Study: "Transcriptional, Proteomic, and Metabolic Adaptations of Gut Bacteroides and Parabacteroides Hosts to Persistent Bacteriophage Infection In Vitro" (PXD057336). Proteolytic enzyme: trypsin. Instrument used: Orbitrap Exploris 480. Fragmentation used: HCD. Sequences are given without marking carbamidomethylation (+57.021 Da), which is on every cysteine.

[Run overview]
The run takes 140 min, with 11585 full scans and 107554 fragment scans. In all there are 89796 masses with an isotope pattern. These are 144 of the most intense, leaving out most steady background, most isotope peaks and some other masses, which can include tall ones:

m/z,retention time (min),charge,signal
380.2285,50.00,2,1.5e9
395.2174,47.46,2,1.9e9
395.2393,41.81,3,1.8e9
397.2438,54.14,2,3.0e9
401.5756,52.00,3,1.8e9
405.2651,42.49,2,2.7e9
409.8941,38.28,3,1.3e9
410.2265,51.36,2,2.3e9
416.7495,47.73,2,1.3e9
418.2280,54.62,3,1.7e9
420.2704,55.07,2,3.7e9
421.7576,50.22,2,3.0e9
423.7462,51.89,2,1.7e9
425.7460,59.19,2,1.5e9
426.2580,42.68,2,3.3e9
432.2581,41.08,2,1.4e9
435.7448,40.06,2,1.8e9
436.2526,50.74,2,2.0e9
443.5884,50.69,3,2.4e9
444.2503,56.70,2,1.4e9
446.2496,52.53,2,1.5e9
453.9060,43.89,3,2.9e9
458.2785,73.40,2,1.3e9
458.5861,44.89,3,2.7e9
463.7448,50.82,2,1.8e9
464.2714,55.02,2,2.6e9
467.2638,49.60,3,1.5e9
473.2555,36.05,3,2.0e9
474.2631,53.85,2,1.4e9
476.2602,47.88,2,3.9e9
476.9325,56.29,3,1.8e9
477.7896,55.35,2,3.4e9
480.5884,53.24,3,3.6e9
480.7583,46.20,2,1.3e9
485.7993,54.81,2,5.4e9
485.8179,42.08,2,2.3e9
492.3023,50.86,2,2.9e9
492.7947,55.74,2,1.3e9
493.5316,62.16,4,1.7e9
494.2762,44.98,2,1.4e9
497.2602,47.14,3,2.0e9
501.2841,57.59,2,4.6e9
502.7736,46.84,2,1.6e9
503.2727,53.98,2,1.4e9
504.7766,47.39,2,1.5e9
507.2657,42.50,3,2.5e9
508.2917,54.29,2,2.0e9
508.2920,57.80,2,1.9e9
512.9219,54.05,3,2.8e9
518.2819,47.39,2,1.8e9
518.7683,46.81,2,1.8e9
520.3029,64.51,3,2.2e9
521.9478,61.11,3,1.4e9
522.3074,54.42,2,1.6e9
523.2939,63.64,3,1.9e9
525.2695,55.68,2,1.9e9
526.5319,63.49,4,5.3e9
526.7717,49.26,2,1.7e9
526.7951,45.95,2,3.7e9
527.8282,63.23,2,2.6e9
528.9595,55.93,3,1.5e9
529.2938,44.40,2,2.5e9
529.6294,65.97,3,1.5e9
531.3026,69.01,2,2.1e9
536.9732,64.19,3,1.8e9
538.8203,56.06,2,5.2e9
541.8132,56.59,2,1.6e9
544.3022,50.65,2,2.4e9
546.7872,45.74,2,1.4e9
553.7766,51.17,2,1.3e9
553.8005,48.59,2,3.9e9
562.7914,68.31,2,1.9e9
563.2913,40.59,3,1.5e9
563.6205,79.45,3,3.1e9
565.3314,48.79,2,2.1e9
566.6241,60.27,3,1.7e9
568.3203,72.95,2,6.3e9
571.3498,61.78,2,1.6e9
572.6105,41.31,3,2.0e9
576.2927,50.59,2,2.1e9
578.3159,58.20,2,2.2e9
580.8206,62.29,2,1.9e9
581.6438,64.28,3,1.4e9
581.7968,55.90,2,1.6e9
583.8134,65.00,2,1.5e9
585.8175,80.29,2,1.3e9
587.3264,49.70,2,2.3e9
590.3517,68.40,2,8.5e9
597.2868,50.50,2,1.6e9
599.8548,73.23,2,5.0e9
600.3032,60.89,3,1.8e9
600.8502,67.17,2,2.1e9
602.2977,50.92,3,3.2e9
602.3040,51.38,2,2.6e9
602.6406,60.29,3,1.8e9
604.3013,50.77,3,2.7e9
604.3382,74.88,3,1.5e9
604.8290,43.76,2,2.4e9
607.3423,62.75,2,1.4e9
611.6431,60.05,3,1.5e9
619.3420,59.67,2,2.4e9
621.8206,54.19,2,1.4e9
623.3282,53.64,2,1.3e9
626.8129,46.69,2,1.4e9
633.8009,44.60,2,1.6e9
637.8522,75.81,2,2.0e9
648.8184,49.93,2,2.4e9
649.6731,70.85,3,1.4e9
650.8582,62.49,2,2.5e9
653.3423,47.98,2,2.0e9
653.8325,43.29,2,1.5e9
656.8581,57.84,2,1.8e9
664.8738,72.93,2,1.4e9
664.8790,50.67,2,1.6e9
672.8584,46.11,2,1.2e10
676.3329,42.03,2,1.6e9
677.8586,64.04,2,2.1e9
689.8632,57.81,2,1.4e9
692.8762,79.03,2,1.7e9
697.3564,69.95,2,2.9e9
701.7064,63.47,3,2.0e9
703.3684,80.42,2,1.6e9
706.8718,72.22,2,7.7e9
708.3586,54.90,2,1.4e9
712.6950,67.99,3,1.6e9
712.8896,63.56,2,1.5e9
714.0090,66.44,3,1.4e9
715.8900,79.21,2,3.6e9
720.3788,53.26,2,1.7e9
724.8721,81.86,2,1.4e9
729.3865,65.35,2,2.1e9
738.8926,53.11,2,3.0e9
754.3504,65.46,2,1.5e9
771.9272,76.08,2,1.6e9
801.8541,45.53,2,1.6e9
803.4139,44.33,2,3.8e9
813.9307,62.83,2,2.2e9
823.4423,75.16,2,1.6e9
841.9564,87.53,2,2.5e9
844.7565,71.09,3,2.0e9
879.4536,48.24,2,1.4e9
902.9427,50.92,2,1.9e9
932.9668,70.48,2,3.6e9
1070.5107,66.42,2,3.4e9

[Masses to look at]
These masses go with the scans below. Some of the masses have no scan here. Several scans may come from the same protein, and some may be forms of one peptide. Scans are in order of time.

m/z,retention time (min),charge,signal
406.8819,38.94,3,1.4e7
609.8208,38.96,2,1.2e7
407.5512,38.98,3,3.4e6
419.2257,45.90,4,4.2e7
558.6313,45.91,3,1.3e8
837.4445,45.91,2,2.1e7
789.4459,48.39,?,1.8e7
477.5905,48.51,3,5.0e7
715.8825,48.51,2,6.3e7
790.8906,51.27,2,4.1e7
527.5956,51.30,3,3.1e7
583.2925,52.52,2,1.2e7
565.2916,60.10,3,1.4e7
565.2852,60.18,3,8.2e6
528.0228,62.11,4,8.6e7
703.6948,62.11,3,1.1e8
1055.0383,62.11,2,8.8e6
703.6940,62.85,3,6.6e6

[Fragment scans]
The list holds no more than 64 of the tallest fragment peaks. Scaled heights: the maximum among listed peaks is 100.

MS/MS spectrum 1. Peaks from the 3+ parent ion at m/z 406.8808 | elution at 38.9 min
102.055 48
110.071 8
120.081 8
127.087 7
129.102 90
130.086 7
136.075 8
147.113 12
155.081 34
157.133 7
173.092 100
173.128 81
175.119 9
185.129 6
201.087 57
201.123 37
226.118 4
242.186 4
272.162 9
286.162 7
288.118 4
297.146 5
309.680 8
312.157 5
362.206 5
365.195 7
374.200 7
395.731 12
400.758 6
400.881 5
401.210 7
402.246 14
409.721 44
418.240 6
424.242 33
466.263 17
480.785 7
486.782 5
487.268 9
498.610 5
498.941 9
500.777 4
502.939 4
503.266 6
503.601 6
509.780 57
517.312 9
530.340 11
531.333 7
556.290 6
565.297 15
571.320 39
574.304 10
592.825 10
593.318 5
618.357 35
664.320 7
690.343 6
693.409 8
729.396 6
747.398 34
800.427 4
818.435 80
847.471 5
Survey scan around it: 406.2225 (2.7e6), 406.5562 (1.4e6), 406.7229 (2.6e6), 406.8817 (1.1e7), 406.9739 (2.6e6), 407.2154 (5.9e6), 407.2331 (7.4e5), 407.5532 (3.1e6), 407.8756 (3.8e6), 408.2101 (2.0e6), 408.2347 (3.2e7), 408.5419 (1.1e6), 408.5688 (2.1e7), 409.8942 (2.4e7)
Putative IDs:
- AESLAETVRDK (confidence 99%)
Assignments:
102.055 48 immonium E
110.071 8 ?
120.081 8 ?
127.087 7 ?
129.102 90 y(1)-H2O
130.086 7 y(1)-NH3
136.075 8 ?
147.113 12 y(1)
155.081 34 ?
157.133 7 LA-CO internal
173.092 100 a(2)
173.128 81 SL-CO internal
175.119 9 ?
185.129 6 LA internal
201.087 57 b(2)
201.123 37 SL internal
226.118 4 ?
242.186 4 ?
272.162 9 SLA internal
286.162 7 ?
288.118 4 b(3)
297.146 5 ?
309.680 8 y(5)^2
312.157 5 ?
362.206 5 ?
365.195 7 y(6)-H2O^2
374.200 7 y(6)^2
395.731 12 ?
400.758 6 ?
400.881 5 p-H2O^3
401.210 7 ?
402.246 14 ?
409.721 44 y(7)^2
418.240 6 y(3)
424.242 33 ?
466.263 17 y(8)^2
480.785 7 ?
486.782 5 ?
487.268 9 ?
498.610 5 ?
498.941 9 ?
500.777 4 y(9)-H2O^2
502.939 4 ?
503.266 6 ?
503.601 6 ?
509.780 57 y(9)^2
517.312 9 y(4)
530.340 11 ?
531.333 7 ?
556.290 6 ?
565.297 15 y(10)-H2O^2
571.320 39 ?
574.304 10 y(10)^2
592.825 10 ?
593.318 5 ?
618.357 35 y(5)
664.320 7 ?
690.343 6 ?
693.409 8 ?
729.396 6 y(6)-H2O
747.398 34 y(6)
800.427 4 y(7)-H2O
818.435 80 y(7)
847.471 5 ?
Probable co-eluting peptide: VQHNNAIGPYKGGIR/4 at m/z 406.72, with y(1) 175.119, y(4) 402.246, y(5) 530.340, b(6) 664.320, y(8) 847.471

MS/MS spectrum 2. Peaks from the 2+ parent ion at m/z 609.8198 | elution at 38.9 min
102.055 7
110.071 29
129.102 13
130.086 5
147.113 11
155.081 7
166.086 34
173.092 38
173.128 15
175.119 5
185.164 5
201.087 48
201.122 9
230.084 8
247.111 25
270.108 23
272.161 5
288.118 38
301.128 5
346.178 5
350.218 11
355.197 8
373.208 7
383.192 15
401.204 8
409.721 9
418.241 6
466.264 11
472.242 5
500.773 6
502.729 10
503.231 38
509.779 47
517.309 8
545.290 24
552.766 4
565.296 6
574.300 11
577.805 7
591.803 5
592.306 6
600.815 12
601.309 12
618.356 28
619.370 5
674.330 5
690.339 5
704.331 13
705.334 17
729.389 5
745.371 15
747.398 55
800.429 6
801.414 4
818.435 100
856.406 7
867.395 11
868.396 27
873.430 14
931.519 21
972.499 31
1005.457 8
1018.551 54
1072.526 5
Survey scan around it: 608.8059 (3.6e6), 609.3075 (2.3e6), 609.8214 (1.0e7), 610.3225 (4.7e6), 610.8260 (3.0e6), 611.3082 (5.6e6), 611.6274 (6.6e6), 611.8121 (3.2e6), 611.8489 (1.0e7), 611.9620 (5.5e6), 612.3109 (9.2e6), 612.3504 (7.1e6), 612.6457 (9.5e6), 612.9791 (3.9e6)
The same neutral mass as scan 1, in a different charge state and at about the same time. Recurring here: that scan's y(4), y(5), y(6), y(7), y(7)^2, y(8)^2, y(9)^2 and y(10)^2.
Putative IDs:
- AESLAETVRDK (confidence 99%)
Assignments:
102.055 7 immonium E
110.071 29 ?
129.102 13 y(1)-H2O
130.086 5 y(1)-NH3
147.113 11 y(1)
155.081 7 ?
166.086 34 ?
173.092 38 a(2)
173.128 15 SL-CO internal
175.119 5 ?
185.164 5 ?
201.087 48 b(2)
201.122 9 SL internal
230.084 8 ?
247.111 25 ?
270.108 23 b(3)-H2O
272.161 5 SLA internal
288.118 38 b(3)
301.128 5 ?
346.178 5 ?
350.218 11 ?
355.197 8 ?
373.208 7 a(4)
383.192 15 b(4)-H2O
401.204 8 b(4)
409.721 9 y(7)^2
418.241 6 y(3)
466.264 11 y(8)^2
472.242 5 b(5)
500.773 6 y(9)-H2O^2
502.729 10 ?
503.231 38 ?
509.779 47 y(9)^2
517.309 8 y(4)
545.290 24 ?
552.766 4 ?
565.296 6 y(10)-H2O^2
574.300 11 y(10)^2
577.805 7 ?
591.803 5 ?
592.306 6 ?
600.815 12 p-H2O^2
601.309 12 p-NH3^2
618.356 28 y(5)
619.370 5 ?
674.330 5 ?
690.339 5 ?
704.331 13 ?
705.334 17 ?
729.389 5 y(6)-H2O
745.371 15 ?
747.398 55 y(6)
800.429 6 y(7)-H2O
801.414 4 ?
818.435 100 y(7)
856.406 7 ?
867.395 11 ?
868.396 27 ?
873.430 14 ?
931.519 21 y(8)
972.499 31 ?
1005.457 8 ?
1018.551 54 y(9)
1072.526 5 b(10)

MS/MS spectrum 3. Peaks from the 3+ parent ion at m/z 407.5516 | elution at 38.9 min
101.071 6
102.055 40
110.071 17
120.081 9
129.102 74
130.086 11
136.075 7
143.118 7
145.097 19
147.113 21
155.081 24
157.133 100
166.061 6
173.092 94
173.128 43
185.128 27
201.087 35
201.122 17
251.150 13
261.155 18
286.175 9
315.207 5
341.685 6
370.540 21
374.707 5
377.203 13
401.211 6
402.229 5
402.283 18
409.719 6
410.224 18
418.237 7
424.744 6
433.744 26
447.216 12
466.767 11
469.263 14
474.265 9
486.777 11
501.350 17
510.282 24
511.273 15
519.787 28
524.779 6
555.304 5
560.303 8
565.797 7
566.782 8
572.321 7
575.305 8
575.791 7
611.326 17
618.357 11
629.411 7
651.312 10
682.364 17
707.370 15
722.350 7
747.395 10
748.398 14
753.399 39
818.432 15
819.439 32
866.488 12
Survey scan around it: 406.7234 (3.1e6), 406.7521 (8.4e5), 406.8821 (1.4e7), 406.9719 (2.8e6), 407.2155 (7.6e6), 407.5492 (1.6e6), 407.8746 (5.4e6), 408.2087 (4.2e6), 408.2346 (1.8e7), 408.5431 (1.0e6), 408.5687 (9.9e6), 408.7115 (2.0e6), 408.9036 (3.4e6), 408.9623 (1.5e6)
Putative IDs:
- AESLAETVRDK at M+2 (confidence 85%)
Assignments:
101.071 6 ?
102.055 40 immonium E
110.071 17 ?
120.081 9 ?
129.102 74 y(1)-H2O
130.086 11 y(1)-NH3
136.075 7 ?
143.118 7 ?
145.097 19 ?
147.113 21 y(1)
155.081 24 ?
157.133 100 ?
166.061 6 ?
173.092 94 a(2)
173.128 43 ?
185.128 27 ?
201.087 35 b(2)
201.122 17 ?
251.150 13 ?
261.155 18 ?
286.175 9 ?
315.207 5 ?
341.685 6 ?
370.540 21 ?
374.707 5 ?
377.203 13 ?
401.211 6 b(4)
402.229 5 ?
402.283 18 ?
409.719 6 y(7)^2
410.224 18 y(7)^2 13C
418.237 7 y(3)
424.744 6 ?
433.744 26 ?
447.216 12 ?
466.767 11 ?
469.263 14 ?
474.265 9 ?
486.777 11 ?
501.350 17 ?
510.282 24 ?
511.273 15 ?
519.787 28 ?
524.779 6 ?
555.304 5 ?
560.303 8 ?
565.797 7 y(10)-NH3^2
566.782 8 ?
572.321 7 ?
575.305 8 ?
575.791 7 ?
611.326 17 ?
618.357 11 y(5)
629.411 7 ?
651.312 10 ?
682.364 17 ?
707.370 15 ?
722.350 7 ?
747.395 10 y(6)
748.398 14 y(6) 13C
753.399 39 ?
818.432 15 y(7)
819.439 32 y(7) 13C
866.488 12 ?

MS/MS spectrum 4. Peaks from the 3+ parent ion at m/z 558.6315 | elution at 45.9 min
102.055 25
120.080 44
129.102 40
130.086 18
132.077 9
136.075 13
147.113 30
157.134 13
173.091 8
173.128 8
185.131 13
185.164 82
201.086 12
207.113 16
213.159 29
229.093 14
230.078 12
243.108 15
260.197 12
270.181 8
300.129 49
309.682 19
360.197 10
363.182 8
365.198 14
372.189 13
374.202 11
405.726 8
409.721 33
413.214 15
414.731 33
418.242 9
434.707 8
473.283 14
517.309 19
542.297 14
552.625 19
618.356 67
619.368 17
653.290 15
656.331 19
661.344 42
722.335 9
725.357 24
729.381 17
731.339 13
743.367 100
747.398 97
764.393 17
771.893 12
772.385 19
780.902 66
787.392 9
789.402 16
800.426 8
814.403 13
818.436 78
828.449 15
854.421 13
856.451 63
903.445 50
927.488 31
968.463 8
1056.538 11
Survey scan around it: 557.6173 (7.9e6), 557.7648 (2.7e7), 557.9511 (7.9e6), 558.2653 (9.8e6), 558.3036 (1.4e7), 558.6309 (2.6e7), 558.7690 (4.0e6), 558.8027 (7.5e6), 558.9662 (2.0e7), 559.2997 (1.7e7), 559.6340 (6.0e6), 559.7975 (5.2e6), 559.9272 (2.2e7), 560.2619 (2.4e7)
Compared with scan 2, this peptide measures about 455.25 Da heavier. Shared peaks include scan 2's y(1), y(3), y(4), y(5), y(6), y(7) and y(7)^2. Moved by the same mass: that scan's b(2) to 656.331 (b(6) here), b(3) to 743.367 (b(7) here), b(4) to 856.451 (b(8) here), b(5) to 927.488 (b(9) here).
Putative IDs:
- IADRAESLAETVRDK (confidence 99%)
Assignments:
102.055 25 immonium E
120.080 44 ?
129.102 40 y(1)-H2O
130.086 18 y(1)-NH3
132.077 9 ?
136.075 13 ?
147.113 30 y(1)
157.134 13 a(2)
173.091 8 AE-CO internal
173.128 8 ?
185.131 13 b(2)
185.164 82 ?
201.086 12 AE internal
207.113 16 ?
213.159 29 ?
229.093 14 ?
230.078 12 ?
243.108 15 ?
260.197 12 ?
270.181 8 ?
300.129 49 ?
309.682 19 y(5)^2
360.197 10 ?
363.182 8 b(7)-H2O^2
365.198 14 y(6)-H2O^2
372.189 13 b(7)^2
374.202 11 y(6)^2
405.726 8 ?
409.721 33 y(7)^2
413.214 15 ?
414.731 33 ?
418.242 9 y(3)
434.707 8 ?
473.283 14 ?
517.309 19 y(4)
542.297 14 ?
552.625 19 p-H2O^3
618.356 67 y(5)
619.368 17 ?
653.290 15 ?
656.331 19 b(6)
661.344 42 ?
722.335 9 ?
725.357 24 b(7)-H2O
729.381 17 y(6)-H2O
731.339 13 ?
743.367 100 b(7)
747.398 97 y(6)
764.393 17 b(14)^2
771.893 12 y(14)-H2O^2
772.385 19 y(14)-NH3^2
780.902 66 y(14)^2
787.392 9 ?
789.402 16 ?
800.426 8 y(7)-H2O
814.403 13 ?
818.436 78 y(7)
828.449 15 ?
854.421 13 ?
856.451 63 b(8)
903.445 50 ?
927.488 31 b(9)
968.463 8 ?
1056.538 11 b(10)
Probable co-eluting peptide: LVNQGMIQGR/2 at m/z 558.30, with b(2) 213.159, y(3) 360.197, y(4) 473.283, y(6) 661.344, y(7) 789.402, y(8) 903.445

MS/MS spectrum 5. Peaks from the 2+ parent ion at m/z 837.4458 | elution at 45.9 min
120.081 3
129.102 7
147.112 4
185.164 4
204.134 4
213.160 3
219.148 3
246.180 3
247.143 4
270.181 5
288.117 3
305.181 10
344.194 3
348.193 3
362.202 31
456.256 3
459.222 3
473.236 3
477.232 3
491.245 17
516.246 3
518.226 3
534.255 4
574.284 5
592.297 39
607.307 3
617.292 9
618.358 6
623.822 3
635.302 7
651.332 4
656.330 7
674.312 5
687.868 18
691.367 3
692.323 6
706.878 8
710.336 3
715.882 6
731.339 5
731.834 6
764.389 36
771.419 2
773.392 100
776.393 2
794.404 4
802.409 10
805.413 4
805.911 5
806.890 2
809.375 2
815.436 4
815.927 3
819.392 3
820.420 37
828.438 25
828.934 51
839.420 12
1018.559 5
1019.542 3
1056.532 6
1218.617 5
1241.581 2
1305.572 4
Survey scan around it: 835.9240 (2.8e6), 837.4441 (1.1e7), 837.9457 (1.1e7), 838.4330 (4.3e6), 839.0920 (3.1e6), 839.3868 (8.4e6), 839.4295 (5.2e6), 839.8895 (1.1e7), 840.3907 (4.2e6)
Same neutral mass as scan 4, in a different charge state and at about the same time. Recurring here: scan 4's b(6), b(10), b(14)^2, y(1) and y(5).
Putative IDs:
- IADRAESLAETVRDK (confidence 90%)
Assignments:
120.081 3 ?
129.102 7 y(1)-H2O
147.112 4 y(1)
185.164 4 ?
204.134 4 ?
213.160 3 ?
219.148 3 ?
246.180 3 ?
247.143 4 ?
270.181 5 ?
288.117 3 AES internal
305.181 10 ?
344.194 3 ?
348.193 3 ?
362.202 31 ?
456.256 3 b(4)
459.222 3 ?
473.236 3 ?
477.232 3 ?
491.245 17 ?
516.246 3 ?
518.226 3 ?
534.255 4 ?
574.284 5 ?
592.297 39 ?
607.307 3 ?
617.292 9 ?
618.358 6 y(5)
623.822 3 ?
635.302 7 ?
651.332 4 ?
656.330 7 b(6)
674.312 5 ?
687.868 18 y(12)^2
691.367 3 ?
692.323 6 ?
706.878 8 b(13)^2
710.336 3 ?
715.882 6 ?
731.339 5 ?
731.834 6 ?
764.389 36 b(14)^2
771.419 2 ?
773.392 100 ?
776.393 2 ?
794.404 4 ?
802.409 10 ?
805.413 4 ?
805.911 5 ?
806.890 2 ?
809.375 2 ?
815.436 4 ?
815.927 3 ?
819.392 3 ?
820.420 37 ?
828.438 25 p-H2O^2
828.934 51 p-NH3^2
839.420 12 b(8)-NH3
1018.559 5 y(9)
1019.542 3 ?
1056.532 6 b(10)
1218.617 5 y(11)
1241.581 2 ?
1305.572 4 ?

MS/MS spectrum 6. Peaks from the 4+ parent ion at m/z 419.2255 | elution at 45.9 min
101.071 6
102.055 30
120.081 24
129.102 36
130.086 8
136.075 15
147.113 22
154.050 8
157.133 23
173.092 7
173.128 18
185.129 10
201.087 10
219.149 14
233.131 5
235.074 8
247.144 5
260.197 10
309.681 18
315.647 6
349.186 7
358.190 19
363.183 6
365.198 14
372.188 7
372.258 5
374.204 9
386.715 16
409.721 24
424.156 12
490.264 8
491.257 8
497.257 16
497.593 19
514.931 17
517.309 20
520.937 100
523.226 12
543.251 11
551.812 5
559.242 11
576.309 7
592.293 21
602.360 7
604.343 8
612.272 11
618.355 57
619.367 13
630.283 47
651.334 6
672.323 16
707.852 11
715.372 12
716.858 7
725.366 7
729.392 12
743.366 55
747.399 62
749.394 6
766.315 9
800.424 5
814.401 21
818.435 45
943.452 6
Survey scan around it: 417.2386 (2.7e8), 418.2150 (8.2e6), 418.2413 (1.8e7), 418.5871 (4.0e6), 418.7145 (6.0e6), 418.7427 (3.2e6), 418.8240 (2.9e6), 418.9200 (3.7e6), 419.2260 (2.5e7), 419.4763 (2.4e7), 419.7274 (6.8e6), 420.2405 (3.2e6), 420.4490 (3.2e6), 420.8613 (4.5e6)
The same neutral mass as scan 4, in a different charge state and at about the same time. The peaks in common include scan 4's y(1), y(4), y(5), y(5)^2, y(6), y(6)^2, y(7) and y(7)^2.
Putative IDs:
- IADRAESLAETVRDK (confidence 99%)
Assignments:
101.071 6 ?
102.055 30 immonium E
120.081 24 ?
129.102 36 y(1)-H2O
130.086 8 y(1)-NH3
136.075 15 ?
147.113 22 y(1)
154.050 8 ?
157.133 23 a(2)
173.092 7 AE-CO internal
173.128 18 ?
185.129 10 b(2)
201.087 10 AE internal
219.149 14 ?
233.131 5 ?
235.074 8 ?
247.144 5 ?
260.197 10 ?
309.681 18 y(5)^2
315.647 6 ?
349.186 7 ?
358.190 19 ?
363.183 6 b(7)-H2O^2
365.198 14 y(6)-H2O^2
372.188 7 b(7)^2
372.258 5 ?
374.204 9 y(6)^2
386.715 16 ?
409.721 24 y(7)^2
424.156 12 ?
490.264 8 ?
491.257 8 ?
497.257 16 y(13)^3
497.593 19 y(13)^3 13C
514.931 17 ?
517.309 20 y(4)
520.937 100 y(14)^3
523.226 12 ?
543.251 11 ?
551.812 5 ?
559.242 11 ?
576.309 7 ?
592.293 21 ?
602.360 7 ?
604.343 8 ?
612.272 11 ?
618.355 57 y(5)
619.367 13 ?
630.283 47 ?
651.334 6 ?
672.323 16 ?
707.852 11 ?
715.372 12 a(7)
716.858 7 ?
725.366 7 ?
729.392 12 y(6)-H2O
743.366 55 b(7)
747.399 62 y(6)
749.394 6 ?
766.315 9 ?
800.424 5 y(7)-H2O
814.401 21 ?
818.435 45 y(7)
943.452 6 ?

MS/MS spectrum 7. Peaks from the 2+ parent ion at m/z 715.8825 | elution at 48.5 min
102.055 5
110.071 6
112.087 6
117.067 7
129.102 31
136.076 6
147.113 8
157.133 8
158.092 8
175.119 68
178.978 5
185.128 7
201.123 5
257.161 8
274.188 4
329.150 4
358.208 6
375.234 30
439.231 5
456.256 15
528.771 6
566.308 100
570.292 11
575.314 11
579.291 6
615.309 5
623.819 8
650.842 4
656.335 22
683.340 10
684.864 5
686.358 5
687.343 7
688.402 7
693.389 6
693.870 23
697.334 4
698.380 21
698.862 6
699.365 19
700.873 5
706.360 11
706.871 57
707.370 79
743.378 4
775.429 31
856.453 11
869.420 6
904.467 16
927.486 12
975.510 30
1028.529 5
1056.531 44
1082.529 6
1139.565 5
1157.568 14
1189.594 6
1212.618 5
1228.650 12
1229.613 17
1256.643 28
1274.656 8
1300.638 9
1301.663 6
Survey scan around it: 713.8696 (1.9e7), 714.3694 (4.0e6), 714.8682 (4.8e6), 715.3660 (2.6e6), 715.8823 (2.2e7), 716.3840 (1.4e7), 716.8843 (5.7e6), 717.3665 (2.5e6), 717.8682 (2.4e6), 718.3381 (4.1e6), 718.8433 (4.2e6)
Compared with scan 4, this peptide measures about 243.12 Da lighter. Shared peaks include scan 4's b(2), b(6), b(8), b(9) and b(10). Shifted by that mass: that scan's y(3) to 175.119 (y(1) here), y(4) to 274.188 (y(2) here), y(5) to 375.234 (y(3) here), y(7) to 575.314 (y(5) here).
Putative IDs:
- IADRAESLAETVR (confidence 99%)
Assignments:
102.055 5 immonium E
110.071 6 ?
112.087 6 immonium R-NH3
117.067 7 ?
129.102 31 ?
136.076 6 ?
147.113 8 ?
157.133 8 a(2)
158.092 8 y(1)-NH3
175.119 68 y(1)
178.978 5 ?
185.128 7 b(2)
201.123 5 SL internal
257.161 8 y(2)-NH3
274.188 4 y(2)
329.150 4 ?
358.208 6 y(3)-NH3
375.234 30 y(3)
439.231 5 b(4)-NH3
456.256 15 b(4)
528.771 6 b(10)^2
566.308 100 y(10)^2
570.292 11 b(11)-H2O^2
575.314 11 y(5)
579.291 6 b(11)^2
615.309 5 y(11)-NH3^2
623.819 8 y(11)^2
650.842 4 ?
656.335 22 b(6)
683.340 10 ?
684.864 5 ?
686.358 5 ?
687.343 7 ?
688.402 7 y(6)
693.389 6 ?
693.870 23 ?
697.334 4 ?
698.380 21 ?
698.862 6 ?
699.365 19 ?
700.873 5 ?
706.360 11 ?
706.871 57 p-H2O^2
707.370 79 p-NH3^2
743.378 4 ?
775.429 31 y(7)
856.453 11 b(8)
869.420 6 ?
904.467 16 y(8)
927.486 12 b(9)
975.510 30 y(9)
1028.529 5 a(10)
1056.531 44 b(10)
1082.529 6 ?
1139.565 5 b(11)-H2O
1157.568 14 b(11)
1189.594 6 ?
1212.618 5 ?
1228.650 12 a(12)
1229.613 17 y(11)-NH3
1256.643 28 b(12)
1274.656 8 ?
1300.638 9 y(12)-NH3
1301.663 6 ?

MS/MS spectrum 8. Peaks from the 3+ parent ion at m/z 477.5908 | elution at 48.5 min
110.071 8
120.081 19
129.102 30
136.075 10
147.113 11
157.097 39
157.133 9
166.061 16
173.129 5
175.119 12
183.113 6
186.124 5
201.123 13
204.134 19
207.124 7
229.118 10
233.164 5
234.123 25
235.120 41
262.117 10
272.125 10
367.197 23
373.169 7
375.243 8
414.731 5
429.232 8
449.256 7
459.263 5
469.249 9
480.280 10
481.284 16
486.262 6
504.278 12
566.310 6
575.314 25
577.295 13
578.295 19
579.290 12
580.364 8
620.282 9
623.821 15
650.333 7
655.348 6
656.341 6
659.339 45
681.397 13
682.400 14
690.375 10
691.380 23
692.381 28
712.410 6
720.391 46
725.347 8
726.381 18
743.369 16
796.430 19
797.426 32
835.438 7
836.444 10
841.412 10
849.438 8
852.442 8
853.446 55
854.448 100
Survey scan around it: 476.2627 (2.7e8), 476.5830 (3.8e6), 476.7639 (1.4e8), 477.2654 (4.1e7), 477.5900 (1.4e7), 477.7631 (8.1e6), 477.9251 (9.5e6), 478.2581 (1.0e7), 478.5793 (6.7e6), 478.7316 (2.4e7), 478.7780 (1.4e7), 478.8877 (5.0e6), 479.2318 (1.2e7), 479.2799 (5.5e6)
The same neutral mass as scan 7, at another charge and at about the same time. The peaks in common include scan 7's b(6), b(11)^2, y(1), y(5), y(10)^2 and y(11)^2.
Putative IDs:
- IADRAESLAETVR (confidence 99%)
Assignments:
110.071 8 ?
120.081 19 ?
129.102 30 ?
136.075 10 ?
147.113 11 ?
157.097 39 ?
157.133 9 a(2)
166.061 16 ?
173.129 5 ?
175.119 12 y(1)
183.113 6 ?
186.124 5 ?
201.123 13 ?
204.134 19 ?
207.124 7 ?
229.118 10 ?
233.164 5 ?
234.123 25 ?
235.120 41 ?
262.117 10 ?
272.125 10 ?
367.197 23 ?
373.169 7 ?
375.243 8 ?
414.731 5 ?
429.232 8 ?
449.256 7 ?
459.263 5 ?
469.249 9 ?
480.280 10 ?
481.284 16 ?
486.262 6 y(4)-H2O
504.278 12 y(4)
566.310 6 y(10)^2
575.314 25 y(5)
577.295 13 ?
578.295 19 ?
579.290 12 b(11)^2
580.364 8 ?
620.282 9 ?
623.821 15 y(11)^2
650.333 7 y(12)-H2O^2
655.348 6 ?
656.341 6 b(6)
659.339 45 y(12)^2
681.397 13 ?
682.400 14 ?
690.375 10 ?
691.380 23 ?
692.381 28 ?
712.410 6 ?
720.391 46 ?
725.347 8 b(7)-H2O
726.381 18 ?
743.369 16 b(7)
796.430 19 ?
797.426 32 ?
835.438 7 ?
836.444 10 ?
841.412 10 ?
849.438 8 ?
852.442 8 ?
853.446 55 ?
854.448 100 ?
Probable co-eluting peptide: VGDTVLYGK/2 at m/z 476.26, with y(1) 147.113, b(2) 157.097, y(2) 204.134, b(3) 272.125, y(3) 367.197, b(4) 373.169, y(4) 480.280, y(8) 852.442

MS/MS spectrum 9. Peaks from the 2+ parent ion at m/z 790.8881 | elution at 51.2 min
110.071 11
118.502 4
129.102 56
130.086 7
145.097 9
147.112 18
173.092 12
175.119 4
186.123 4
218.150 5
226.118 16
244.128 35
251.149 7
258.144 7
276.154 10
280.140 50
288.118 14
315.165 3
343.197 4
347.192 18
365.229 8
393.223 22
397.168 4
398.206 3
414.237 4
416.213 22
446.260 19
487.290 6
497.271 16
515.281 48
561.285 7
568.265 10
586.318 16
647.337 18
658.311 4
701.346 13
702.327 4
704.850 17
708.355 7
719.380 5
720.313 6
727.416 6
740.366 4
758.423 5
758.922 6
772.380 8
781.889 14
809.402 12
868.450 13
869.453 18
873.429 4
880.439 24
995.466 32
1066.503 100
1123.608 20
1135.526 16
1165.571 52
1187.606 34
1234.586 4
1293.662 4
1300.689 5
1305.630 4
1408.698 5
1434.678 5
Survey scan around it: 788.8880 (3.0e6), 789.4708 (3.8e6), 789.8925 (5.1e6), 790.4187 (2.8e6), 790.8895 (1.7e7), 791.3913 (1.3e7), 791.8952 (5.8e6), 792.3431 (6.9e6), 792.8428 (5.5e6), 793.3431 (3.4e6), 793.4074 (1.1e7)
Putative IDs:
- TADKVADATFDVAEK (confidence 90%)
Assignments:
110.071 11 ?
118.502 4 ?
129.102 56 y(1)-H2O
130.086 7 y(1)-NH3
145.097 9 a(2)
147.112 18 y(1)
173.092 12 b(2)
175.119 4 ?
186.123 4 ?
218.150 5 ?
226.118 16 ?
244.128 35 DK internal
251.149 7 ?
258.144 7 y(2)-H2O
276.154 10 y(2)
280.140 50 ?
288.118 14 b(3)
315.165 3 ADK internal
343.197 4 DKV internal
347.192 18 y(3)
365.229 8 ?
393.223 22 ?
397.168 4 ?
398.206 3 b(4)-H2O
414.237 4 ADKV internal
416.213 22 b(4)
446.260 19 y(4)
487.290 6 a(5)
497.271 16 b(5)-H2O
515.281 48 b(5)
561.285 7 y(5)
568.265 10 b(11)^2
586.318 16 b(6)
647.337 18 y(12)^2
658.311 4 ?
701.346 13 b(7)
702.327 4 ?
704.850 17 y(13)^2
708.355 7 y(6)
719.380 5 ?
720.313 6 ?
727.416 6 ?
740.366 4 y(14)^2
758.423 5 ?
758.922 6 ?
772.380 8 b(8)
781.889 14 p-H2O^2
809.402 12 y(7)
868.450 13 ?
869.453 18 ?
873.429 4 b(9)
880.439 24 y(8)
995.466 32 y(9)
1066.503 100 y(10)
1123.608 20 ?
1135.526 16 b(11)
1165.571 52 y(11)
1187.606 34 ?
1234.586 4 b(12)
1293.662 4 y(12)
1300.689 5 ?
1305.630 4 b(13)
1408.698 5 y(13)
1434.678 5 b(14)
Probable co-eluting peptide: AAHLPEQM[Oxidation]IQNIAK/2 at m/z 790.41, with y(2) 218.150, b(3) 280.140, b(4) 393.223, y(10) 1187.606, y(11) 1300.689

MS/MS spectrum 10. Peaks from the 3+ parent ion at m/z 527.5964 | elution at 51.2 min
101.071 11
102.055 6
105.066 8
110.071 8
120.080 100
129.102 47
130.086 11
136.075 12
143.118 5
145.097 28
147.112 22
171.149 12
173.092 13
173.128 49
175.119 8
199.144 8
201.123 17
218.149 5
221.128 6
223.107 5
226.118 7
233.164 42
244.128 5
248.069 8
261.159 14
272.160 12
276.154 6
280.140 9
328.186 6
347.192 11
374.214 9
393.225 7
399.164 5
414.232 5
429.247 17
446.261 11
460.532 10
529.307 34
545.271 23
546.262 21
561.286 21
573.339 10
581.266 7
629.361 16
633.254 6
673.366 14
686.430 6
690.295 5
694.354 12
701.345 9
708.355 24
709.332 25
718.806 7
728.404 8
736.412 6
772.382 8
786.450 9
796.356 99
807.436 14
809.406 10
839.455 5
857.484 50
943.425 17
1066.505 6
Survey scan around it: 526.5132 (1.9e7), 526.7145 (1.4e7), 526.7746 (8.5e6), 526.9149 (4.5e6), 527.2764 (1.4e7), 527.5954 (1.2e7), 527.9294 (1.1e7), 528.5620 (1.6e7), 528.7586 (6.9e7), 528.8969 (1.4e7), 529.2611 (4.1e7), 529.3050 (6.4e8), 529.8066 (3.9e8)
The same neutral mass as scan 9, at another charge and at about the same time. Shared peaks include that scan's y(1), y(2), y(3), y(4), y(5), y(6), y(7) and y(10).
Putative IDs:
- TADKVADATFDVAEK (confidence 99%)
Assignments:
101.071 11 ?
102.055 6 immonium E
105.066 8 ?
110.071 8 ?
120.080 100 immonium F
129.102 47 y(1)-H2O
130.086 11 y(1)-NH3
136.075 12 ?
143.118 5 ?
145.097 28 a(2)
147.112 22 y(1)
171.149 12 ?
173.092 13 b(2)
173.128 49 ?
175.119 8 ?
199.144 8 ?
201.123 17 ?
218.149 5 ?
221.128 6 ?
223.107 5 ?
226.118 7 ?
233.164 42 ?
244.128 5 ?
248.069 8 ?
261.159 14 ?
272.160 12 ?
276.154 6 y(2)
280.140 9 ?
328.186 6 ?
347.192 11 y(3)
374.214 9 ?
393.225 7 ?
399.164 5 ?
414.232 5 ADKV internal
429.247 17 ?
446.261 11 y(4)
460.532 10 ?
529.307 34 ?
545.271 23 ?
546.262 21 ?
561.286 21 y(5)
573.339 10 ?
581.266 7 ?
629.361 16 ?
633.254 6 ?
673.366 14 ?
686.430 6 ?
690.295 5 ?
694.354 12 ?
701.345 9 b(7)
708.355 24 y(6)
709.332 25 b(14)-NH3^2
718.806 7 ?
728.404 8 ?
736.412 6 ?
772.382 8 b(8)
786.450 9 ?
796.356 99 ?
807.436 14 ?
809.406 10 y(7)
839.455 5 ?
857.484 50 ?
943.425 17 ?
1066.505 6 y(10)

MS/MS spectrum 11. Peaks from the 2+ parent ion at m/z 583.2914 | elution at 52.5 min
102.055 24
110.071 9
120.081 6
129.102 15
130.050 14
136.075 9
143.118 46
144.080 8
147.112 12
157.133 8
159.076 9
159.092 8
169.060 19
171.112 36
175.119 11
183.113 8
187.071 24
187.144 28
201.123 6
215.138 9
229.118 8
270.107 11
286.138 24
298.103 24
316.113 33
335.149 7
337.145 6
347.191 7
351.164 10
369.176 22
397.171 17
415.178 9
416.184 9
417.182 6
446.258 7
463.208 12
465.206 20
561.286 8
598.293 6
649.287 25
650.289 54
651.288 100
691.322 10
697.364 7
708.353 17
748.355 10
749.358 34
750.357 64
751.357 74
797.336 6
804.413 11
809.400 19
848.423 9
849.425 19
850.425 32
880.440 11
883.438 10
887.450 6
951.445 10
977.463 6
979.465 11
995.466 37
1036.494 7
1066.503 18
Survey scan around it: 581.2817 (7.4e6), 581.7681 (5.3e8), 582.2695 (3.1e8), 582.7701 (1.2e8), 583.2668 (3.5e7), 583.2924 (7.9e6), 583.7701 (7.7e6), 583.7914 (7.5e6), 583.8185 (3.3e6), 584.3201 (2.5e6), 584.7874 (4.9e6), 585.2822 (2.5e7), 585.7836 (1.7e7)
Relative to scan 9, this peptide measures about 415.19 Da lighter. The peaks in common include that scan's y(3), y(4), y(5), y(6), y(7), y(8), y(9) and y(10).
Putative IDs:
- VADATFDVAEK (confidence 99%)
Assignments:
102.055 24 immonium E
110.071 9 ?
120.081 6 immonium F
129.102 15 y(1)-H2O
130.050 14 ?
136.075 9 ?
143.118 46 a(2)
144.080 8 ?
147.112 12 y(1)
157.133 8 ?
159.076 9 ?
159.092 8 ?
169.060 19 ?
171.112 36 b(2)
175.119 11 ?
183.113 8 ?
187.071 24 ?
187.144 28 ?
201.123 6 ?
215.138 9 ?
229.118 8 ?
270.107 11 ?
286.138 24 b(3)
298.103 24 ?
316.113 33 ?
335.149 7 ?
337.145 6 ?
347.191 7 y(3)
351.164 10 ?
369.176 22 ?
397.171 17 ?
415.178 9 ?
416.184 9 ?
417.182 6 ?
446.258 7 y(4)
463.208 12 ?
465.206 20 ?
561.286 8 y(5)
598.293 6 ?
649.287 25 ?
650.289 54 ?
651.288 100 ?
691.322 10 y(6)-NH3
697.364 7 ?
708.353 17 y(6)
748.355 10 ?
749.358 34 ?
750.357 64 ?
751.357 74 ?
797.336 6 ?
804.413 11 ?
809.400 19 y(7)
848.423 9 ?
849.425 19 ?
850.425 32 ?
880.440 11 y(8)
883.438 10 ?
887.450 6 ?
951.445 10 ?
977.463 6 y(9)-H2O
979.465 11 ?
995.466 37 y(9)
1036.494 7 ?
1066.503 18 y(10)
Probable co-eluting peptide: EGEVVWQCR/2 at m/z 581.77, with y(1) 175.119, b(2) 187.071, b(3) 316.113, y(2) 335.149, b(4) 415.178, y(3) 463.208, y(4) 649.287, y(5) 748.355

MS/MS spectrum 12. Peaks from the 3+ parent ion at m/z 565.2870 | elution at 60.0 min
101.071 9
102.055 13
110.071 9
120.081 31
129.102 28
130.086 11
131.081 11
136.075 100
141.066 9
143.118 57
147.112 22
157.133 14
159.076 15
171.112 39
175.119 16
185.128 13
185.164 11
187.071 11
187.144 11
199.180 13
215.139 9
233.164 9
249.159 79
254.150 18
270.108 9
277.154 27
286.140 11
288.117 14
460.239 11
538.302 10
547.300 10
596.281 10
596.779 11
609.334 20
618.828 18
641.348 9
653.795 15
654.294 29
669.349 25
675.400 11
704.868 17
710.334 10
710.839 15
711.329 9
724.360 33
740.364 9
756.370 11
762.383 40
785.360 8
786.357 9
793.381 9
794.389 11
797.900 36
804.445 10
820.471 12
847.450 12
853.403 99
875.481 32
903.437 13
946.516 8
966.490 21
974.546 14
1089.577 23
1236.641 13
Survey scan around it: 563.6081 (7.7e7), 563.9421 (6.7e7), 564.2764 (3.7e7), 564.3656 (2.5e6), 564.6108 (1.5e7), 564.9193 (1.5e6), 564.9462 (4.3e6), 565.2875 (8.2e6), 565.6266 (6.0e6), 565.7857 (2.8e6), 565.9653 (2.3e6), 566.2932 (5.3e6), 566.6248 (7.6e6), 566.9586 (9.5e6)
Against scan 11, the neutral mass is about 528.27 Da heavier. Shared peaks include that scan's b(2), b(3) and y(1). Moved by the same mass: scan 11's y(3) to 875.481 (y(8) here), y(4) to 974.546 (y(9) here), y(5) to 1089.577 (y(10) here), y(6) to 1236.641 (y(11) here).
Putative IDs:
- VADATFDVAEKADTLK (confidence 90%)
Assignments:
101.071 9 ?
102.055 13 immonium E
110.071 9 ?
120.081 31 immonium F
129.102 28 y(1)-H2O
130.086 11 y(1)-NH3
131.081 11 ?
136.075 100 ?
141.066 9 ?
143.118 57 a(2)
147.112 22 y(1)
157.133 14 ?
159.076 15 ?
171.112 39 b(2)
175.119 16 ?
185.128 13 ?
185.164 11 ?
187.071 11 ?
187.144 11 ?
199.180 13 ?
215.139 9 ?
233.164 9 ?
249.159 79 ?
254.150 18 ?
270.108 9 DAT-H2O internal
277.154 27 ?
286.140 11 b(3)
288.117 14 DAT internal
460.239 11 ?
538.302 10 ?
547.300 10 ?
596.281 10 ?
596.779 11 ?
609.334 20 ?
618.828 18 y(11)^2
641.348 9 ?
653.795 15 ?
654.294 29 ?
669.349 25 y(12)^2
675.400 11 y(6)
704.868 17 y(13)^2
710.334 10 ?
710.839 15 ?
711.329 9 ?
724.360 33 ?
740.364 9 ?
756.370 11 ?
762.383 40 y(14)^2
785.360 8 ?
786.357 9 ?
793.381 9 ?
794.389 11 ?
797.900 36 y(15)^2
804.445 10 y(7)
820.471 12 ?
847.450 12 ?
853.403 99 ?
875.481 32 y(8)
903.437 13 ?
946.516 8 ?
966.490 21 ?
974.546 14 y(9)
1089.577 23 y(10)
1236.641 13 y(11)
Probable co-eluting peptide: YLEDASYLR/2 at m/z 565.28, with y(1) 175.119, b(2) 277.154, y(5) 609.334, y(6) 724.360, y(7) 853.403, y(8) 966.490

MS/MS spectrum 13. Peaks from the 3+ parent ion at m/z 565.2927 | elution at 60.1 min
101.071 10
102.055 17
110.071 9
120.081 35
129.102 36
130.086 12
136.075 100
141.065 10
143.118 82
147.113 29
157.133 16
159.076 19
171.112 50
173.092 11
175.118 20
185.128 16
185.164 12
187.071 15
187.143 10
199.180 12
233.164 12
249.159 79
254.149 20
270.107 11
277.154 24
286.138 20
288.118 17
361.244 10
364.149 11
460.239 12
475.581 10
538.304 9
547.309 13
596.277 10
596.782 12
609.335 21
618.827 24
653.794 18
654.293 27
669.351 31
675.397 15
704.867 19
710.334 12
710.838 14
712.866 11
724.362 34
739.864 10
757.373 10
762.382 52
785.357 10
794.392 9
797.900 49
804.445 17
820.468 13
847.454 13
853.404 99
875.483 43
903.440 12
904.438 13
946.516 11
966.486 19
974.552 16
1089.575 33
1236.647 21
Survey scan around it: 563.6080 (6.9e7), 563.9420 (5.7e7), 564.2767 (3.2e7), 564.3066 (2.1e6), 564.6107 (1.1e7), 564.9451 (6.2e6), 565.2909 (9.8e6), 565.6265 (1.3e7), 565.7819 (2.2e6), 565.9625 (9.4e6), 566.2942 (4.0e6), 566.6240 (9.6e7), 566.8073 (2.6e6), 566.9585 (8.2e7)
The same precursor as scan 12 and at about the same time. Recurring here: that scan's y(9), y(10), y(11), y(11)^2, y(12)^2, y(13)^2, y(14)^2 and y(15)^2.
Putative IDs:
- VADATFDVAEKADTLK (confidence 99%)
Assignments:
101.071 10 ?
102.055 17 immonium E
110.071 9 ?
120.081 35 immonium F
129.102 36 y(1)-H2O
130.086 12 y(1)-NH3
136.075 100 ?
141.065 10 ?
143.118 82 a(2)
147.113 29 y(1)
157.133 16 ?
159.076 19 ?
171.112 50 b(2)
173.092 11 ?
175.118 20 ?
185.128 16 ?
185.164 12 ?
187.071 15 ?
187.143 10 ?
199.180 12 ?
233.164 12 ?
249.159 79 ?
254.149 20 ?
270.107 11 DAT-H2O internal
277.154 24 ?
286.138 20 b(3)
288.118 17 DAT internal
361.244 10 y(3)
364.149 11 TFD internal
460.239 12 ?
475.581 10 ?
538.304 9 ?
547.309 13 y(5)
596.277 10 ?
596.782 12 ?
609.335 21 ?
618.827 24 y(11)^2
653.794 18 ?
654.293 27 ?
669.351 31 y(12)^2
675.397 15 y(6)
704.867 19 y(13)^2
710.334 12 ?
710.838 14 ?
712.866 11 ?
724.362 34 ?
739.864 10 ?
757.373 10 ?
762.382 52 y(14)^2
785.357 10 ?
794.392 9 ?
797.900 49 y(15)^2
804.445 17 y(7)
820.468 13 ?
847.454 13 ?
853.404 99 ?
875.483 43 y(8)
903.440 12 ?
904.438 13 ?
946.516 11 ?
966.486 19 ?
974.552 16 y(9)
1089.575 33 y(10)
1236.647 21 y(11)
Probable co-eluting peptide: YLEDASYLR/2 at m/z 565.28, with y(1) 175.118, b(2) 277.154, y(5) 609.335, y(6) 724.362, y(7) 853.404, y(8) 966.486

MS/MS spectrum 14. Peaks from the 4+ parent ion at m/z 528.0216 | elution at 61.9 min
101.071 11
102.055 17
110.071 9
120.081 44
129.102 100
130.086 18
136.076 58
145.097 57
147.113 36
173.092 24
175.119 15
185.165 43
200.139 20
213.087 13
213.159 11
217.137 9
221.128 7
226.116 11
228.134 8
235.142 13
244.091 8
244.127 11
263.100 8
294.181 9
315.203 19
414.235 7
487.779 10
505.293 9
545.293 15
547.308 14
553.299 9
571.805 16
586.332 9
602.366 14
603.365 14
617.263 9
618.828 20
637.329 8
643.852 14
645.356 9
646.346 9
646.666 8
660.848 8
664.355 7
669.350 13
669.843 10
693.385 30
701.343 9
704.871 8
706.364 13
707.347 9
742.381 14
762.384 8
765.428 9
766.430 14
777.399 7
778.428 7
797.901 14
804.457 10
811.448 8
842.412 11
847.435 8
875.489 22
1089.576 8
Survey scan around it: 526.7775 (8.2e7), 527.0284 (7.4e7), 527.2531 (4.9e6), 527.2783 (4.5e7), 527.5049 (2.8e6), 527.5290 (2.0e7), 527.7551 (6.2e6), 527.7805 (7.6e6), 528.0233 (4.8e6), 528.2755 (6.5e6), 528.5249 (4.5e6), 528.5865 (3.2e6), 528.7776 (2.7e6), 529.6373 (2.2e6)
Against scan 13, this peptide measures about 415.20 Da heavier. Shared peaks include that scan's y(5), y(8), y(10), y(11)^2, y(12)^2, y(13)^2, y(14)^2 and y(15)^2. Moved by the same mass: scan 13's b(3) to 701.343 (b(7) here).
Putative IDs:
- TADKVADATFDVAEKADTLK (confidence 99%)
Assignments:
101.071 11 ?
102.055 17 immonium E
110.071 9 ?
120.081 44 immonium F
129.102 100 y(1)-H2O
130.086 18 y(1)-NH3
136.076 58 ?
145.097 57 a(2)
147.113 36 y(1)
173.092 24 b(2)
175.119 15 ?
185.165 43 ?
200.139 20 ?
213.087 13 ?
213.159 11 ?
217.137 9 ?
221.128 7 ?
226.116 11 ?
228.134 8 ?
235.142 13 ?
244.091 8 ?
244.127 11 ?
263.100 8 ?
294.181 9 ?
315.203 19 ?
414.235 7 ADKV internal
487.779 10 y(9)^2
505.293 9 ?
545.293 15 y(10)^2
547.308 14 y(5)
553.299 9 ?
571.805 16 ?
586.332 9 ?
602.366 14 ?
603.365 14 ?
617.263 9 ?
618.828 20 y(11)^2
637.329 8 ?
643.852 14 ?
645.356 9 ?
646.346 9 ?
646.666 8 ?
660.848 8 ?
664.355 7 ?
669.350 13 y(12)^2
669.843 10 ?
693.385 30 ?
701.343 9 b(7)
704.871 8 y(13)^2
706.364 13 ?
707.347 9 ?
742.381 14 ?
762.384 8 y(14)^2
765.428 9 ?
766.430 14 ?
777.399 7 ?
778.428 7 ?
797.901 14 y(15)^2
804.457 10 ?
811.448 8 ?
842.412 11 ?
847.435 8 y(16)^2
875.489 22 y(8)
1089.576 8 y(10)

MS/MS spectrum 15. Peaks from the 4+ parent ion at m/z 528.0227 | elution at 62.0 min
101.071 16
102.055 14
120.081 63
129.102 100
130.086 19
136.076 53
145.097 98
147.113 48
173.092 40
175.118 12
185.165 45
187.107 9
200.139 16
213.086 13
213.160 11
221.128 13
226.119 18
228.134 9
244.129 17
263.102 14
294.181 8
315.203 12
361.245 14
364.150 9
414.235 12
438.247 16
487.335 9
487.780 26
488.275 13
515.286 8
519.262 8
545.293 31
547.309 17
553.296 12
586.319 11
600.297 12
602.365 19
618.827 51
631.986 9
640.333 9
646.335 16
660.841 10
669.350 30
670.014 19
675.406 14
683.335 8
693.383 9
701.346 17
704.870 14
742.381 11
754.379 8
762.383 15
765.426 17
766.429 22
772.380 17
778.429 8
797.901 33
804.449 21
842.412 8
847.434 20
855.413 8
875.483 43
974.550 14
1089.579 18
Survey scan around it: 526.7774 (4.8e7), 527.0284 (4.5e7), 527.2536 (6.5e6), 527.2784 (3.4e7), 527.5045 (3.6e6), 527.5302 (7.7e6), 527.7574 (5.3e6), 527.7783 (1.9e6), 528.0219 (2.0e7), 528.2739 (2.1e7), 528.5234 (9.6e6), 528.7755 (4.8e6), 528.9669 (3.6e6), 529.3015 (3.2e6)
The same precursor as scan 14 and at about the same time. The peaks in common include scan 14's y(10), y(10)^2, y(11)^2, y(12)^2, y(13)^2, y(14)^2, y(15)^2 and y(16)^2.
Putative IDs:
- TADKVADATFDVAEKADTLK (confidence 99%)
Assignments:
101.071 16 ?
102.055 14 immonium E
120.081 63 immonium F
129.102 100 y(1)-H2O
130.086 19 y(1)-NH3
136.076 53 ?
145.097 98 a(2)
147.113 48 y(1)
173.092 40 b(2)
175.118 12 ?
185.165 45 ?
187.107 9 ?
200.139 16 KA internal
213.086 13 ?
213.160 11 ?
221.128 13 ?
226.119 18 ?
228.134 9 ?
244.129 17 DK internal
263.102 14 FD internal
294.181 8 ?
315.203 12 ?
361.245 14 y(3)
364.150 9 TFD internal
414.235 12 ADKV internal
438.247 16 y(8)^2
487.335 9 ?
487.780 26 y(9)^2
488.275 13 ?
515.286 8 b(5)
519.262 8 ?
545.293 31 y(10)^2
547.309 17 y(5)
553.296 12 ?
586.319 11 b(6)
600.297 12 ?
602.365 19 ?
618.827 51 y(11)^2
631.986 9 ?
640.333 9 ?
646.335 16 y(18)^3
660.841 10 y(12)-NH3^2
669.350 30 y(12)^2
670.014 19 y(19)^3
675.406 14 y(6)
683.335 8 b(7)-H2O
693.383 9 ?
701.346 17 b(7)
704.870 14 y(13)^2
742.381 11 ?
754.379 8 b(8)-H2O
762.383 15 y(14)^2
765.426 17 ?
766.429 22 ?
772.380 17 b(8)
778.429 8 ?
797.901 33 y(15)^2
804.449 21 y(7)
842.412 8 ?
847.434 20 y(16)^2
855.413 8 b(9)-H2O
875.483 43 y(8)
974.550 14 y(9)
1089.579 18 y(10)

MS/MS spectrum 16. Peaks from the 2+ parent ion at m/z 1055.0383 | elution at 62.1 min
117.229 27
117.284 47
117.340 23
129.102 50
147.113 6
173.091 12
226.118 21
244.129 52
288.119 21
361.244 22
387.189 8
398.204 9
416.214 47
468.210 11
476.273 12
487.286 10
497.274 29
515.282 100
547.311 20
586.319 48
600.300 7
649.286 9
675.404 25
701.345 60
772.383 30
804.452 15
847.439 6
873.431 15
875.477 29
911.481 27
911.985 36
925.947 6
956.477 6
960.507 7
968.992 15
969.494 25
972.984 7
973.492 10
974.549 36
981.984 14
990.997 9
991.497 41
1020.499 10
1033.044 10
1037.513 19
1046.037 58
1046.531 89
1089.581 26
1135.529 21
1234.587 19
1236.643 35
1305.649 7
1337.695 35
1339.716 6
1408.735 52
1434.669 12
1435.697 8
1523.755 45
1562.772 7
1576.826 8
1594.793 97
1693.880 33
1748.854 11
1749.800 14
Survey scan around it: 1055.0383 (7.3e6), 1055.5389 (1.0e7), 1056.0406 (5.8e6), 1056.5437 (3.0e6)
Same neutral mass as scan 15, at another charge and at about the same time. The peaks in common include that scan's y(3), y(5), y(6), y(7), y(8), y(9), y(10) and y(16)^2.
Putative IDs:
- TADKVADATFDVAEKADTLK (confidence 99%)
Assignments:
117.229 27 ?
117.284 47 ?
117.340 23 ?
129.102 50 y(1)-H2O
147.113 6 y(1)
173.091 12 b(2)
226.118 21 ?
244.129 52 DK internal
288.119 21 b(3)
361.244 22 y(3)
387.189 8 ?
398.204 9 b(4)-H2O
416.214 47 b(4)
468.210 11 ?
476.273 12 y(4)
487.286 10 a(5)
497.274 29 b(5)-H2O
515.282 100 b(5)
547.311 20 y(5)
586.319 48 b(6)
600.300 7 ?
649.286 9 ?
675.404 25 y(6)
701.345 60 b(7)
772.383 30 b(8)
804.452 15 y(7)
847.439 6 y(16)^2
873.431 15 b(9)
875.477 29 y(8)
911.481 27 y(17)^2
911.985 36 y(17)^2 13C
925.947 6 ?
956.477 6 ?
960.507 7 ?
968.992 15 y(18)^2
969.494 25 y(18)^2 13C
972.984 7 b(19)-H2O^2
973.492 10 b(19)-H2O^2 13C
974.549 36 y(9)
981.984 14 b(19)^2
990.997 9 ?
991.497 41 ?
1020.499 10 b(10)
1033.044 10 ?
1037.513 19 ?
1046.037 58 p-H2O^2
1046.531 89 p-NH3^2
1089.581 26 y(10)
1135.529 21 b(11)
1234.587 19 b(12)
1236.643 35 y(11)
1305.649 7 b(13)
1337.695 35 y(12)
1339.716 6 ?
1408.735 52 y(13)
1434.669 12 b(14)
1435.697 8 ?
1523.755 45 y(14)
1562.772 7 b(15)
1576.826 8 ?
1594.793 97 y(15)
1693.880 33 y(16)
1748.854 11 b(17)
1749.800 14 ?

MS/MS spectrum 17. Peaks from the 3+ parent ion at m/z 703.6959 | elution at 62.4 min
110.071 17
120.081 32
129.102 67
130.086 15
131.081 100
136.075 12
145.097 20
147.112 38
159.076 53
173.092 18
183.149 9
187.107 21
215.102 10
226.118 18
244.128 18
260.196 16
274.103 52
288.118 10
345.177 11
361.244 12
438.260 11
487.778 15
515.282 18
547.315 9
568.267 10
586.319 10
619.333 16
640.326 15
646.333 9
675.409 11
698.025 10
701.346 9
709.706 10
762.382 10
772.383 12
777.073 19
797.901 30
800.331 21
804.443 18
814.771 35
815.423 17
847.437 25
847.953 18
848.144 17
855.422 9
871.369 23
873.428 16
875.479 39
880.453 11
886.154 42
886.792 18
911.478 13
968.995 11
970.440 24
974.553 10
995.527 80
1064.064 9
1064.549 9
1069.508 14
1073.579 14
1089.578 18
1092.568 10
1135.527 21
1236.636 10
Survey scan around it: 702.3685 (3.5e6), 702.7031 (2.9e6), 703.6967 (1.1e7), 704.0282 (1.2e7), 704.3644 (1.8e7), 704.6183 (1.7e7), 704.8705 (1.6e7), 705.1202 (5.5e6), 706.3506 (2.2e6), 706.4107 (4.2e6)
The same neutral mass as scan 16, in a different charge state and at about the same time. The peaks in common include that scan's y(7), y(8), y(9), y(10), y(11), y(16)^2, y(17)^2 and y(18)^2.
Putative IDs:
- TADKVADATFDVAEKADTLK (confidence 99%)
Assignments:
110.071 17 ?
120.081 32 immonium F
129.102 67 y(1)-H2O
130.086 15 y(1)-NH3
131.081 100 ?
136.075 12 ?
145.097 20 a(2)
147.112 38 y(1)
159.076 53 ?
173.092 18 b(2)
183.149 9 ?
187.107 21 DV-CO internal
215.102 10 DV internal
226.118 18 ?
244.128 18 DK internal
260.196 16 y(2)
274.103 52 ?
288.118 10 b(3)
345.177 11 ?
361.244 12 y(3)
438.260 11 ?
487.778 15 y(9)^2
515.282 18 b(5)
547.315 9 ?
568.267 10 b(11)^2
586.319 10 b(6)
619.333 16 ?
640.326 15 ?
646.333 9 y(18)^3
675.409 11 y(6)
698.025 10 p-NH3^3
701.346 9 b(7)
709.706 10 ?
762.382 10 y(14)^2
772.383 12 b(8)
777.073 19 ?
797.901 30 y(15)^2
800.331 21 ?
804.443 18 y(7)
814.771 35 ?
815.423 17 ?
847.437 25 y(16)^2
847.953 18 ?
848.144 17 ?
855.422 9 b(9)-H2O
871.369 23 ?
873.428 16 b(9)
875.479 39 y(8)
880.453 11 ?
886.154 42 ?
886.792 18 ?
911.478 13 y(17)^2
968.995 11 y(18)^2
970.440 24 ?
974.553 10 y(9)
995.527 80 ?
1064.064 9 ?
1064.549 9 ?
1069.508 14 ?
1073.579 14 ?
1089.578 18 y(10)
1092.568 10 ?
1135.527 21 b(11)
1236.636 10 y(11)
Probable co-eluting peptide: GAPIVVAGGYGM[Oxidation]GSR/2 at m/z 704.35, with b(3) 226.118, y(8) 800.331, y(9) 871.369, y(10) 970.440, y(11) 1069.508

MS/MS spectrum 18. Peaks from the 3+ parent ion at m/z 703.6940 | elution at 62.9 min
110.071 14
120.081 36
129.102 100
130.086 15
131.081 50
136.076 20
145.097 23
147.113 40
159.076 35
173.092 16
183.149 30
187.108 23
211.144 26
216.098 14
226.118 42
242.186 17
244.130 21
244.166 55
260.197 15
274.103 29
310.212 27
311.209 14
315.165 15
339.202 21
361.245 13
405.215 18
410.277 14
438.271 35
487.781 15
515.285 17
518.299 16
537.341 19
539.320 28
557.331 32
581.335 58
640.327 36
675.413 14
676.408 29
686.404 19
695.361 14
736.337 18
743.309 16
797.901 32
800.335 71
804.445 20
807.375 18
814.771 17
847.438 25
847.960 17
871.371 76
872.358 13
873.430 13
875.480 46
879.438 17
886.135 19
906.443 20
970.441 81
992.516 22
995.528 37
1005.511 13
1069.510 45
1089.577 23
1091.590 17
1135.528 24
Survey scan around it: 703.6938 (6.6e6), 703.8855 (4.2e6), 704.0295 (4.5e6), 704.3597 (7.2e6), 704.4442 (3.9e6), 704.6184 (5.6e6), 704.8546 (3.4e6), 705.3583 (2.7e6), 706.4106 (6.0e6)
Same neutral mass as scan 15, at another charge. The peaks in common include that scan's y(1), y(3), y(7), y(8), y(9)^2, y(10), y(15)^2 and y(16)^2.
Putative IDs:
- TADKVADATFDVAEKADTLK (confidence 99%)
Assignments:
110.071 14 ?
120.081 36 immonium F
129.102 100 y(1)-H2O
130.086 15 y(1)-NH3
131.081 50 ?
136.076 20 ?
145.097 23 a(2)
147.113 40 y(1)
159.076 35 ?
173.092 16 b(2)
183.149 30 ?
187.108 23 ?
211.144 26 ?
216.098 14 ?
226.118 42 ?
242.186 17 y(2)-H2O
244.130 21 ?
244.166 55 ?
260.197 15 y(2)
274.103 29 ?
310.212 27 ?
311.209 14 ?
315.165 15 ADK internal
339.202 21 ?
361.245 13 y(3)
405.215 18 ?
410.277 14 ?
438.271 35 ?
487.781 15 y(9)^2
515.285 17 b(5)
518.299 16 ?
537.341 19 ?
539.320 28 ?
557.331 32 ?
581.335 58 ?
640.327 36 ?
675.413 14 ?
676.408 29 ?
686.404 19 ?
695.361 14 ?
736.337 18 ?
743.309 16 ?
797.901 32 y(15)^2
800.335 71 ?
804.445 20 y(7)
807.375 18 ?
814.771 17 ?
847.438 25 y(16)^2
847.960 17 ?
871.371 76 ?
872.358 13 ?
873.430 13 b(9)
875.480 46 y(8)
879.438 17 ?
886.135 19 ?
906.443 20 ?
970.441 81 ?
992.516 22 ?
995.528 37 ?
1005.511 13 ?
1069.510 45 ?
1089.577 23 y(10)
1091.590 17 ?
1135.528 24 b(11)
Probable co-eluting peptide: GAPIVVAGGYGM[Oxidation]GSR/2 at m/z 704.35, with b(3) 226.118, b(4) 339.202, b(5) 438.271, b(6) 537.341, y(7) 743.309, y(8) 800.335, y(9) 871.371, y(10) 970.441, y(11) 1069.510

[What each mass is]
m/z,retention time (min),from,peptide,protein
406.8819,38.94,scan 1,AESLAETVRDK,YtxH domain-containing protein (A0A6N2XF78)
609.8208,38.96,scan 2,AESLAETVRDK,YtxH domain-containing protein (A0A6N2XF78)
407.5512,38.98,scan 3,AESLAETVRDK at M+2,YtxH domain-containing protein (A0A6N2XF78)
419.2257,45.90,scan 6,IADRAESLAETVRDK,YtxH domain-containing protein (A0A6N2XF78)
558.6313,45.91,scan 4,IADRAESLAETVRDK,YtxH domain-containing protein (A0A6N2XF78)
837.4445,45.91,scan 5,IADRAESLAETVRDK,YtxH domain-containing protein (A0A6N2XF78)
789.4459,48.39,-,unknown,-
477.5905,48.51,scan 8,IADRAESLAETVR,YtxH domain-containing protein (A0A6N2XF78)
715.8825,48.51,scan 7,IADRAESLAETVR,YtxH domain-containing protein (A0A6N2XF78)
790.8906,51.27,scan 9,TADKVADATFDVAEK,YtxH domain-containing protein (A0A6N2XF78)
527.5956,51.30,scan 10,TADKVADATFDVAEK,YtxH domain-containing protein (A0A6N2XF78)
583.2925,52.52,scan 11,VADATFDVAEK,YtxH domain-containing protein (A0A6N2XF78)
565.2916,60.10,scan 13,VADATFDVAEKADTLK,YtxH domain-containing protein (A0A6N2XF78)
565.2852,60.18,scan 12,VADATFDVAEKADTLK,YtxH domain-containing protein (A0A6N2XF78)
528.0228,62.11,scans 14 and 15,TADKVADATFDVAEKADTLK,YtxH domain-containing protein (A0A6N2XF78)
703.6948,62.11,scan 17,TADKVADATFDVAEKADTLK,YtxH domain-containing protein (A0A6N2XF78)
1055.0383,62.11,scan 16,TADKVADATFDVAEKADTLK,YtxH domain-containing protein (A0A6N2XF78)
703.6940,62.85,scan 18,TADKVADATFDVAEKADTLK,YtxH domain-containing protein (A0A6N2XF78)

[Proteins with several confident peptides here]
- Scans 1, 2, 3, 4, 5, 6, 7, 8, 9, 10, 11, 12, 13, 14, 15, 16, 17 and 18: 7 peptides of YtxH domain-containing protein (BILFYP9_04614, A0A6N2XF78, Bacteroides intestinalis). These scans cover residues 45-59 and 67-86 of its 98 residues.